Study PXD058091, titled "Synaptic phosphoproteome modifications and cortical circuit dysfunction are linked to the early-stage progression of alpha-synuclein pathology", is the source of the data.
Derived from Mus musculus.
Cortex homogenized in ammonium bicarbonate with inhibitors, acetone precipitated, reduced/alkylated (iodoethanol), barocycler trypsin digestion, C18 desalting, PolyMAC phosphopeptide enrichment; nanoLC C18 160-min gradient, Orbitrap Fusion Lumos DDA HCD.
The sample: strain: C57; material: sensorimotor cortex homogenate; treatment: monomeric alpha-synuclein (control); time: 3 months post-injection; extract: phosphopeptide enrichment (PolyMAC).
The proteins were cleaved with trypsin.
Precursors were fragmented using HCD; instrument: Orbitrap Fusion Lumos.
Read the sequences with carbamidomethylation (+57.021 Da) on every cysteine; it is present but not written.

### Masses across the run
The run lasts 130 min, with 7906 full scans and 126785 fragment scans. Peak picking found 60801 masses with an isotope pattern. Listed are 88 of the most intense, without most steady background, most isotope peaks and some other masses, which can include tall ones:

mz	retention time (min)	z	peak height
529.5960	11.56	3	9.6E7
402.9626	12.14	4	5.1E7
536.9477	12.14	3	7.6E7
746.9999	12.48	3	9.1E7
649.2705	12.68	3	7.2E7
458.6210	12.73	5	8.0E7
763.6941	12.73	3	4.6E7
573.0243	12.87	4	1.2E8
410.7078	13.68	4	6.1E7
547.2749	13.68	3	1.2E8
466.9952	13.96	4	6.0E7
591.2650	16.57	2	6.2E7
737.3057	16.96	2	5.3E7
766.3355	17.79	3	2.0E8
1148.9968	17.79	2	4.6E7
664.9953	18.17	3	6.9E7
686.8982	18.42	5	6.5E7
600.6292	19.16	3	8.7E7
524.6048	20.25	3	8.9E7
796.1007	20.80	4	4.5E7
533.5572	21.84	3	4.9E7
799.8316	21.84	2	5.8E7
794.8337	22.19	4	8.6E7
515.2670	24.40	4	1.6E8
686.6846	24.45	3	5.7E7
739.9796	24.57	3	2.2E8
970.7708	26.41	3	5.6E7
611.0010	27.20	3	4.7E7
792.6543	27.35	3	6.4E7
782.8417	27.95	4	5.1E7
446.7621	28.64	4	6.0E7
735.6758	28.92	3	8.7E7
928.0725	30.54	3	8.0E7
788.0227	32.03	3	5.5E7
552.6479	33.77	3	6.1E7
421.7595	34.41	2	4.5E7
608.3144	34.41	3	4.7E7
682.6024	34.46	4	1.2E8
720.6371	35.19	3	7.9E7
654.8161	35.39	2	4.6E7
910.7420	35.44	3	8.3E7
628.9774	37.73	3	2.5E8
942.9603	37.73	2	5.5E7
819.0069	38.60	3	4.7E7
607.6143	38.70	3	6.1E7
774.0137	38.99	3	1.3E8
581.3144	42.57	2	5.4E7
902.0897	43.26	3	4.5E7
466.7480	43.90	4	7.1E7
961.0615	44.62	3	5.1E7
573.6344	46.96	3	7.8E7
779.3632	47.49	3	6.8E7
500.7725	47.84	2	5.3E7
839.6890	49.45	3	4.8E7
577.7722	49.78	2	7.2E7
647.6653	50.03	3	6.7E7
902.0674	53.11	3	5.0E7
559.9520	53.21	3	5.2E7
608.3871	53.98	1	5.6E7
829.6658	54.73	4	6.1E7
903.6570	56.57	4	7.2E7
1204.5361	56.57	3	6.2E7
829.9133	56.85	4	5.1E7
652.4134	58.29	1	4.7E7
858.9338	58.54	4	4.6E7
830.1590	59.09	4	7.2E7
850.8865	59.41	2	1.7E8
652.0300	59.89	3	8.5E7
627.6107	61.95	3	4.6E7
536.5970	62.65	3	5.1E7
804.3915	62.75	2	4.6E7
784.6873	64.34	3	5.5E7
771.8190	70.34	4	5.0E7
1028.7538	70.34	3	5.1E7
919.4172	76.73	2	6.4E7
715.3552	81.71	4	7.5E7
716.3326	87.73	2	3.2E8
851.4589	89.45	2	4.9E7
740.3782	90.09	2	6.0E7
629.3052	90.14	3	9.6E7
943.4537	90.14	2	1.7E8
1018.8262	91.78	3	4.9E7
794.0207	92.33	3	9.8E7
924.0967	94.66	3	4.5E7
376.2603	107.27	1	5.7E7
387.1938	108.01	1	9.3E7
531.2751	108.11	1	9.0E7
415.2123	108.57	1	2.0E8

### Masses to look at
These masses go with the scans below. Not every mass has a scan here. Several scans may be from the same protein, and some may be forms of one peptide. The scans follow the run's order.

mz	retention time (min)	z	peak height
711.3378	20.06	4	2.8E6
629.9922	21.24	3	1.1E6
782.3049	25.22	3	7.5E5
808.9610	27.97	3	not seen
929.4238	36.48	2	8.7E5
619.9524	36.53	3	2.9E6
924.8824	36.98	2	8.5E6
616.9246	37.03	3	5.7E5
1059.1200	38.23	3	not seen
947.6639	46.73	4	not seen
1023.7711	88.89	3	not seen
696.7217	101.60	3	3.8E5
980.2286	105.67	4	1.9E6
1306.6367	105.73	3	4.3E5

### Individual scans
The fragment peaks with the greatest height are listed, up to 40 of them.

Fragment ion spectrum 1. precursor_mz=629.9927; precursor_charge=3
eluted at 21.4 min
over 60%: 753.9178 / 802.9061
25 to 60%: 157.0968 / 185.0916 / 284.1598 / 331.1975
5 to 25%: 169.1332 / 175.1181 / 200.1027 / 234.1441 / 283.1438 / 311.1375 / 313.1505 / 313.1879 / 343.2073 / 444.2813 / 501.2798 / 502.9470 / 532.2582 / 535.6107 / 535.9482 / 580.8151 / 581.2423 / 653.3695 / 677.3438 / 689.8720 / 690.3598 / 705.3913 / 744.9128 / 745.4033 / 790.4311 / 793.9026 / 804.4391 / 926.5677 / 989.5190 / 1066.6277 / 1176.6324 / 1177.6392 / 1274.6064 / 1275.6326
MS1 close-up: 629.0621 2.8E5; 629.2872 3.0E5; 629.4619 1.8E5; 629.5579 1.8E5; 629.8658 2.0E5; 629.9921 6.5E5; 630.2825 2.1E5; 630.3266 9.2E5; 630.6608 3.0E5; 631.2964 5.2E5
Proposed sequence: SPVPSQQAS[+79.9663]PKKELPSK (confident)
From: Protein piccolo (Pclo, Q9QYX7)
Peak assignments: a2 (157.0968) | b2 (185.0916) | int(QA) (200.1027) | y2 (234.1441) | b3 (284.1598) | int(PSQ) (313.1505) | y3-18 (313.1879) | y3 (331.1975) | y4 (444.2813) | y13-98^2 (705.3913) | y14-98^2 (753.9178) | y14-18^2 (793.9026) | y14^2 (802.9061) | y8 (926.5677) | y10-98 (1066.6277) | y11-17 (1275.6326)

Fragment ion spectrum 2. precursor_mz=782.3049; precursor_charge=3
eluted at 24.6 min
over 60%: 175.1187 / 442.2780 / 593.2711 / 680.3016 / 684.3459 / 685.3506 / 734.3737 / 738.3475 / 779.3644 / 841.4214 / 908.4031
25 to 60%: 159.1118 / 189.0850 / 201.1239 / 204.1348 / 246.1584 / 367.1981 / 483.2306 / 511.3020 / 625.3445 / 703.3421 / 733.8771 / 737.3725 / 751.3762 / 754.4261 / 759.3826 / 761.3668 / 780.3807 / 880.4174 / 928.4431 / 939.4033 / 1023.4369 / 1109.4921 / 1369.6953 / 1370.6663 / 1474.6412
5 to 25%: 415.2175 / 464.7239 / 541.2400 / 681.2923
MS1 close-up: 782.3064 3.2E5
Proposed sequence: RASYDSVEDS[+79.9663]SESENS[+79.9663]PVAR (possible) or RASYDSVEDSS[+79.9663]ESENS[+79.9663]PVAR (possible)
From: Protein piccolo (Pclo, Q9QYX7)
Peak assignments (first sequence): y1 (175.1187) | y2 (246.1584) | y4 (442.2780) | y5-98 (511.3020) | b5 (593.2711) | y6-98 (625.3445) | b6 (680.3016) | a7 (751.3762) | b7-18 (761.3668) | b7 (779.3644) | y8-98 (841.4214) | a8 (880.4174) | b8 (908.4031) | y8 (939.4033) | b9 (1023.4369)

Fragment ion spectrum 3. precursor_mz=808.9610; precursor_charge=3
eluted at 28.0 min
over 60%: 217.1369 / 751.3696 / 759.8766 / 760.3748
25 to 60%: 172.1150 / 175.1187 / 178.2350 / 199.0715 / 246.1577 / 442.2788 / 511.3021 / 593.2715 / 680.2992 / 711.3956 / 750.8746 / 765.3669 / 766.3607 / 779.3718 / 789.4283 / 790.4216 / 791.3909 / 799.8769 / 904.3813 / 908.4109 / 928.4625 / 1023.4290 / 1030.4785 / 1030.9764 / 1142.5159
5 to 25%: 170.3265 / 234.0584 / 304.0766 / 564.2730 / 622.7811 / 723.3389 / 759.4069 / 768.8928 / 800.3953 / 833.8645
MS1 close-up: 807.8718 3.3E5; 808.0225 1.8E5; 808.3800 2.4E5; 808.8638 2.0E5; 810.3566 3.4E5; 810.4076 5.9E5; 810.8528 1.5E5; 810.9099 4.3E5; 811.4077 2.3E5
Proposed sequence: RASYDSVEDS[+79.9663]SES[+79.9663]ENS[+79.9663]PVAR (possible) or RASYDSVEDSS[+79.9663]ES[+79.9663]ENS[+79.9663]PVAR (unlikely) or RASYDSVEDS[+79.9663]S[+79.9663]ESENS[+79.9663]PVAR (unlikely)
From: Protein piccolo (Pclo, Q9QYX7)
Peak assignments (first sequence): y1 (175.1187) | y2 (246.1577) | y4 (442.2788) | y5-98 (511.3021) | b5 (593.2715) | b6 (680.2992) | a7 (751.3696) | b7 (779.3718) | b8 (908.4109) | b9 (1023.4290)

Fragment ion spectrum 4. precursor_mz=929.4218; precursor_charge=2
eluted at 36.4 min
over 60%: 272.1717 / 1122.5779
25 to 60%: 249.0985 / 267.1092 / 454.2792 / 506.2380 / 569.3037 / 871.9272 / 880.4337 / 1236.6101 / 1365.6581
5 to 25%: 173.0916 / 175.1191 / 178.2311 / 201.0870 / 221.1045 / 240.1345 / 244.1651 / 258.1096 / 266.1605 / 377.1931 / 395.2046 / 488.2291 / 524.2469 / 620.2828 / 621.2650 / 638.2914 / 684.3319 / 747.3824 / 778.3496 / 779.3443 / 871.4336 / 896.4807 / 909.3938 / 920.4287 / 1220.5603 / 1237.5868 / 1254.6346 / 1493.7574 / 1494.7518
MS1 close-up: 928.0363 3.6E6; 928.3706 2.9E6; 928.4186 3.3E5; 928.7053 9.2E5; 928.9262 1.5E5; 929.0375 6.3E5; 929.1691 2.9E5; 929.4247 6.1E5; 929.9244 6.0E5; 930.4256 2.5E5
Proposed sequence: EHKENPELVDDLS[+79.9663]PR (confident)
From: Protein piccolo (Pclo, Q9QYX7)
Peak assignments: y1 (175.1191) | b2-18 (249.0985) | int(HK) (266.1605) | b2 (267.1092) | y2 (272.1717) | b3-18 (377.1931) | b3 (395.2046) | y4-98 (454.2792) | b4-18 (506.2380) | b4 (524.2469) | y5-98 (569.3037) | b5-18 (620.2828) | b5-17 (621.2650) | b5 (638.2914) | y6-98 (684.3319) | y13-98^2 (747.3824) | parent-98^2 (880.4337) | y8-98 (896.4807) | y10-98 (1122.5779) | y10 (1220.5603) | y12-98 (1365.6581) | y13-98 (1493.7574) | y13-98 M+1 (1494.7518)

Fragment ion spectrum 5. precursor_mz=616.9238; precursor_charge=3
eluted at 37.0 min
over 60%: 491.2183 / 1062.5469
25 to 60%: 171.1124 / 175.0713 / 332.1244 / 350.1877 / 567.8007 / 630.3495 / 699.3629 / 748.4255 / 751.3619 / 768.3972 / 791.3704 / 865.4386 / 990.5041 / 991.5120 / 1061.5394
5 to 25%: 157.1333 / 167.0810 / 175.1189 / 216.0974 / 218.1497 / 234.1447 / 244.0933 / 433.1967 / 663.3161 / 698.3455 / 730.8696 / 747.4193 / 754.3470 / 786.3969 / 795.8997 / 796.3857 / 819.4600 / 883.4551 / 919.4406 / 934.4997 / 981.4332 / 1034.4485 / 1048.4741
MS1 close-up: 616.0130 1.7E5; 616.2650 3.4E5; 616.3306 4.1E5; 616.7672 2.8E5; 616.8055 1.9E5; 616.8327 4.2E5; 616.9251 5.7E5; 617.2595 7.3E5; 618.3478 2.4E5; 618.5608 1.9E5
Proposed sequence: DSFSQESSPSS[+79.9663]PSDLAK (probable)
From: Protein piccolo (Pclo, Q9QYX7)
Peak assignments: a2 (175.0713) | y2 (218.1497) | b3-18 (332.1244) | y7-98^2 (350.1877) | y9^2 (491.2183) | y6 (630.3495) | y7-98 (699.3629) | y8-98 (786.3969) | y9-98 (883.4551) | y9 (981.4332)

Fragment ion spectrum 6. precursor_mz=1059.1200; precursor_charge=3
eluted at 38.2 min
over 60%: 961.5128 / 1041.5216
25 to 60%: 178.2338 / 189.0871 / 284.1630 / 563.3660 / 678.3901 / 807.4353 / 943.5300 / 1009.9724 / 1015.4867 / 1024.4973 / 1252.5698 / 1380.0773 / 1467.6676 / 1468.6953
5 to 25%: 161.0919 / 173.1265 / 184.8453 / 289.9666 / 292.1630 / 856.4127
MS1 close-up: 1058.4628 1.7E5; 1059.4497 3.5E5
Proposed sequence: TSIGSS[+79.9663]SSEEYKQEDSQGSGEDEDFIRK (unlikely) or TSIGSSS[+79.9663]SEEYKQEDSQGSGEDEDFIRK (unlikely) or TSIGSSSS[+79.9663]EEYKQEDSQGSGEDEDFIRK (unlikely) or TSIGS[+79.9663]SSSEEYKQEDSQGSGEDEDFIRK (unlikely)
From: Protein piccolo (Pclo, Q9QYX7), if the peptide is right
Peak assignments (first sequence): a2 (161.0919) | b2 (189.0871) | b3-18 (284.1630) | y4 (563.3660) | y5 (678.3901) | y6 (807.4353) | y11 (1252.5698) | y13 (1467.6676)

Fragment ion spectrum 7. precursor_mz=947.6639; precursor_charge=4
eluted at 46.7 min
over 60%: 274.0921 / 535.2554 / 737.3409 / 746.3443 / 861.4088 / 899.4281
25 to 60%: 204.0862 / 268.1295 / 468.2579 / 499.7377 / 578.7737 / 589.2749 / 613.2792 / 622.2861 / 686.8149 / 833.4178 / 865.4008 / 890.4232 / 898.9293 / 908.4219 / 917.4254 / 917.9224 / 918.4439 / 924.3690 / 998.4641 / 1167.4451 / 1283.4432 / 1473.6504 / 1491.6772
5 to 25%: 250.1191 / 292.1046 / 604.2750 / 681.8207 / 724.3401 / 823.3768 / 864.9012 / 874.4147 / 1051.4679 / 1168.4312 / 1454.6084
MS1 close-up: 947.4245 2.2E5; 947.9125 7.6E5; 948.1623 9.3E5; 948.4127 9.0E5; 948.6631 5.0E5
Proposed sequence: SRGEGSSSLHASSFTPGTSPTSVSSLDEDSDSS[+79.9663]PSHK (possible) or SRGEGSSSLHASSFTPGTSPTSVSSLDEDSDS[+79.9663]SPSHK (unlikely) or SRGEGSSSLHASSFTPGTSPTSVSSLDEDS[+79.9663]DSSPSHK (unlikely)
From: Protein piccolo (Pclo, Q9QYX7), if the peptide is right
Peak assignments (first sequence): y4 (468.2579) | b10^2 (499.7377) | b11^2 (535.2554) | b12^2 (578.7737) | b13-18^2 (613.2792) | b13^2 (622.2861) | b14-18^2 (686.8149) | b15-18^2 (737.3409) | b15^2 (746.3443) | b17^2 (823.3768) | a9 (833.4178) | b9 (861.4088) | b18-18^2 (864.9012) | b18-17^2 (865.4008) | b19-18^2 (908.4219) | b19^2 (917.4254) | b19^2 M+1 (917.9224) | b10 (998.4641) | b22-17^2 (1051.4679) | y10 (1168.4312) | y11 (1283.4432) | b15 (1491.6772)

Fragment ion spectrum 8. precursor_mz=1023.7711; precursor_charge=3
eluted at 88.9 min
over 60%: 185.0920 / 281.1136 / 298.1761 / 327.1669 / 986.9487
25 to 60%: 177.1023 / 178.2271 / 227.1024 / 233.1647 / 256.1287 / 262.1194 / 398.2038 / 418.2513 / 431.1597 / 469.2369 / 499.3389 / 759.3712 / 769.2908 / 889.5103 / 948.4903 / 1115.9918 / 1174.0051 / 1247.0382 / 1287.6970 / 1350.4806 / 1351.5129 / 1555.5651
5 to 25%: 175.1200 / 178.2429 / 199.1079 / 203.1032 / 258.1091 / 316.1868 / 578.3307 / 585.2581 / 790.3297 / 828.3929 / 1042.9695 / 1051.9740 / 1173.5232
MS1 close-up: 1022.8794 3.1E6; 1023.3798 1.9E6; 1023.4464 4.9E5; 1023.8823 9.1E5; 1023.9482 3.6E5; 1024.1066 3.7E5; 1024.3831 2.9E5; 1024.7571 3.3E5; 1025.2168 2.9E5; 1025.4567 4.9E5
Proposed sequence: TTLYFDEEPELEMESLTDS[+79.9663]PEDRSR (likely) or TTLYFDEEPELEMES[+79.9663]LTDSPEDRSR (unlikely)
From: Protein piccolo (Pclo, Q9QYX7)
Peak assignments (first sequence): y1 (175.1200) | b2-18 (185.0920) | b2 (203.1032) | b3-18 (298.1761) | b3 (316.1868) | y3 (418.2513) | y6 (759.3712) | y7-98 (828.3929) | y17-98^2 (986.9487) | y19-98^2 (1115.9918) | y20-98^2 (1173.5232) | y21-98^2 (1247.0382)

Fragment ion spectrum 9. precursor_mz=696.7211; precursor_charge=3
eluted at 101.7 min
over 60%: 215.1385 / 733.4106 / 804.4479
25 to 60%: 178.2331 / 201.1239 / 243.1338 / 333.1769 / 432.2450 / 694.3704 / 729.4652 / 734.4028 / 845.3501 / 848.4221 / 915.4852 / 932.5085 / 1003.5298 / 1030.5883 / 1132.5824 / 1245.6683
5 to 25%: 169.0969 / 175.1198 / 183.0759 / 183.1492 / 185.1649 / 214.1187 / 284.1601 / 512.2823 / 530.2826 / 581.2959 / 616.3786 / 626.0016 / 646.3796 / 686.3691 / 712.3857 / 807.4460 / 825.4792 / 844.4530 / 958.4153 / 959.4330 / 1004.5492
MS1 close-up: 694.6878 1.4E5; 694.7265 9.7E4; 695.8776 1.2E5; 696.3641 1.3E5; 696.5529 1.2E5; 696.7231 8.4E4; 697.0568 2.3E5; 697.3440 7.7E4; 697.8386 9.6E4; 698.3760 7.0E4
Proposed sequence: LESTVLSILEAQASTLVGEK (confident)
From: Protein piccolo (Pclo, Q9QYX7)
Peak assignments: int(TV) (201.1239) | a2 (215.1385) | b2 (243.1338) | y3 (333.1769) | y4 (432.2450) | b5 (530.2826) | y6 (646.3796) | b7-18 (712.3857) | y7 (733.4106) | y8 (804.4479) | b8-18 (825.4792) | y9-17 (915.4852) | y9 (932.5085) | y10 (1003.5298) | y11 (1132.5824) | y12 (1245.6683)

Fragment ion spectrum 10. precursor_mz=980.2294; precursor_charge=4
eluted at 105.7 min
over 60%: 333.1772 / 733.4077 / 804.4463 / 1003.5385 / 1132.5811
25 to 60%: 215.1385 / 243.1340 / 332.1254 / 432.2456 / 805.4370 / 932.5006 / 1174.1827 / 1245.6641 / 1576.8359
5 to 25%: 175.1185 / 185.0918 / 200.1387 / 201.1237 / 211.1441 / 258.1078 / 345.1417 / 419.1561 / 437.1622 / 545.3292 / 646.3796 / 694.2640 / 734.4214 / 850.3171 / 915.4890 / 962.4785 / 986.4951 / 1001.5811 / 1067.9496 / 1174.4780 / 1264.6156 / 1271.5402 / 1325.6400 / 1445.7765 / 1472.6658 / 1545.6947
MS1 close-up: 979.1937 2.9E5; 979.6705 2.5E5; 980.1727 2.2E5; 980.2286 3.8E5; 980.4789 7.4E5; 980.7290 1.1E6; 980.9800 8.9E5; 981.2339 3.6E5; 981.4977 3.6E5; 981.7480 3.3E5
Proposed sequence: DSFSQESS[+79.9663]PSSPSDLAKLESTVLSILEAQASTLVGEK (unlikely) or DSFSQESSPSS[+79.9663]PSDLAKLESTVLSILEAQASTLVGEK (unlikely) or DSFSQESSPSSPS[+79.9663]DLAKLESTVLSILEAQASTLVGEK (unlikely) or DSFSQES[+79.9663]SPSSPSDLAKLESTVLSILEAQASTLVGEK (unlikely)
From: Protein piccolo (Pclo, Q9QYX7), if the peptide is right
Peak assignments (first sequence): int(PS) (185.0918) | int(AK) (200.1387) | int(TV) (201.1237) | int(TL) (215.1385) | int(LE) (243.1340) | int(QE) (258.1078) | b3-18 (332.1254) | y3 (333.1772) | int(SQE) (345.1417) | b4-18 (419.1561) | y4 (432.2456) | b4 (437.1622) | y5 (545.3292) | y6 (646.3796) | b6 (694.2640) | y7 (733.4077) | y8 (804.4463) | b8-98 (850.3171) | y9-17 (915.4890) | y9 (932.5006) | y10 (1003.5385) | y11 (1132.5811) | y12 (1245.6641) | b24-18^2 (1271.5402) | y14 (1445.7765)

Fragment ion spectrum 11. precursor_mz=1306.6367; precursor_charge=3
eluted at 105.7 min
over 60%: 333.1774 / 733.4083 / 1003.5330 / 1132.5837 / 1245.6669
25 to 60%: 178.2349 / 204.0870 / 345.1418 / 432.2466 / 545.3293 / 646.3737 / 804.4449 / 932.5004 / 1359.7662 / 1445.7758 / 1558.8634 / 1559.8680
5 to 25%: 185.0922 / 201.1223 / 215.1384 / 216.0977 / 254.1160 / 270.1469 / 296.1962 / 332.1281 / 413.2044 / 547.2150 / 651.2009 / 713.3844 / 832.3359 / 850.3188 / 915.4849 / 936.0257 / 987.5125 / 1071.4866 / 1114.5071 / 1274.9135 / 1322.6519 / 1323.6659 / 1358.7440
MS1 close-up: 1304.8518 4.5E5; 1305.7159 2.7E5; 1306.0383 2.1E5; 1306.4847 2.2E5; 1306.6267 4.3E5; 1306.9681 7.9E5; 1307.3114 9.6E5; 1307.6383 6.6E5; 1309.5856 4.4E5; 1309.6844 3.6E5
Proposed sequence: DSFSQESS[+79.9663]PSSPSDLAKLESTVLSILEAQASTLVGEK (unlikely) or DSFSQESSPSS[+79.9663]PSDLAKLESTVLSILEAQASTLVGEK (unlikely) or DSFSQES[+79.9663]SPSSPSDLAKLESTVLSILEAQASTLVGEK (unlikely) or DSFSQESSPSSPS[+79.9663]DLAKLESTVLSILEAQASTLVGEK (unlikely)
From: Protein piccolo (Pclo, Q9QYX7), if the peptide is right
Peak assignments (first sequence): int(PS) (185.0922) | int(TV) (201.1223) | int(TL) (215.1384) | int(SQ) (216.0977) | b3-18 (332.1281) | y3 (333.1774) | int(SQE) (345.1418) | int(PSDL) (413.2044) | y4 (432.2466) | y5 (545.3293) | b5-18 (547.2150) | y6 (646.3737) | y7 (733.4083) | y8 (804.4449) | b8-98 (850.3188) | y9-17 (915.4849) | y9 (932.5004) | y10 (1003.5330) | y11 (1132.5837) | y12 (1245.6669) | y13 (1358.7440) | y14 (1445.7758) | y15 (1558.8634) | y15 M+1 (1559.8680)

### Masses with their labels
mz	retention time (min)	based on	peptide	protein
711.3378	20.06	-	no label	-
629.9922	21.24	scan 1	SPVPSQQAS[+79.9663]PKKELPSK	Pclo
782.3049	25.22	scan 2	RASYDSVEDS[+79.9663]SESENS[+79.9663]PVAR (site uncertain)	Pclo
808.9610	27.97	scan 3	RASYDSVEDS[+79.9663]SES[+79.9663]ENS[+79.9663]PVAR (site uncertain)	Pclo
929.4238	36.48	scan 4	EHKENPELVDDLS[+79.9663]PR	Pclo
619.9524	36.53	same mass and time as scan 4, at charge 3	EHKENPELVDDLS[+79.9663]PR	Pclo
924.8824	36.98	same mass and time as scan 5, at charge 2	DSFSQESSPSS[+79.9663]PSDLAK	Pclo
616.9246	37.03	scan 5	DSFSQESSPSS[+79.9663]PSDLAK	Pclo
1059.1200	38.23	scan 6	TSIGSS[+79.9663]SSEEYKQEDSQGSGEDEDFIRK (only a guess)	Pclo, if the peptide is right
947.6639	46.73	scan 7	SRGEGSSSLHASSFTPGTSPTSVSSLDEDSDSS[+79.9663]PSHK (uncertain)	Pclo, if the peptide is right
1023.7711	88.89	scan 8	TTLYFDEEPELEMESLTDS[+79.9663]PEDRSR (site uncertain)	Pclo
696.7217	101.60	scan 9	LESTVLSILEAQASTLVGEK	Pclo
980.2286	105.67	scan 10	DSFSQESS[+79.9663]PSSPSDLAKLESTVLSILEAQASTLVGEK (only a guess)	Pclo, if the peptide is right
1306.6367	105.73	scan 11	DSFSQESS[+79.9663]PSSPSDLAKLESTVLSILEAQASTLVGEK (only a guess)	Pclo, if the peptide is right

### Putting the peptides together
- Scans 1, 2, 3, 4, 5, 8 and 9: 6 peptides of Protein piccolo (Pclo, Q9QYX7). These scans cover residues 617-633, 1331-1367, 1427-1461 and 1624-1648 of its 5068 residues. Scans 6, 7, 10 and 11 may belong here too.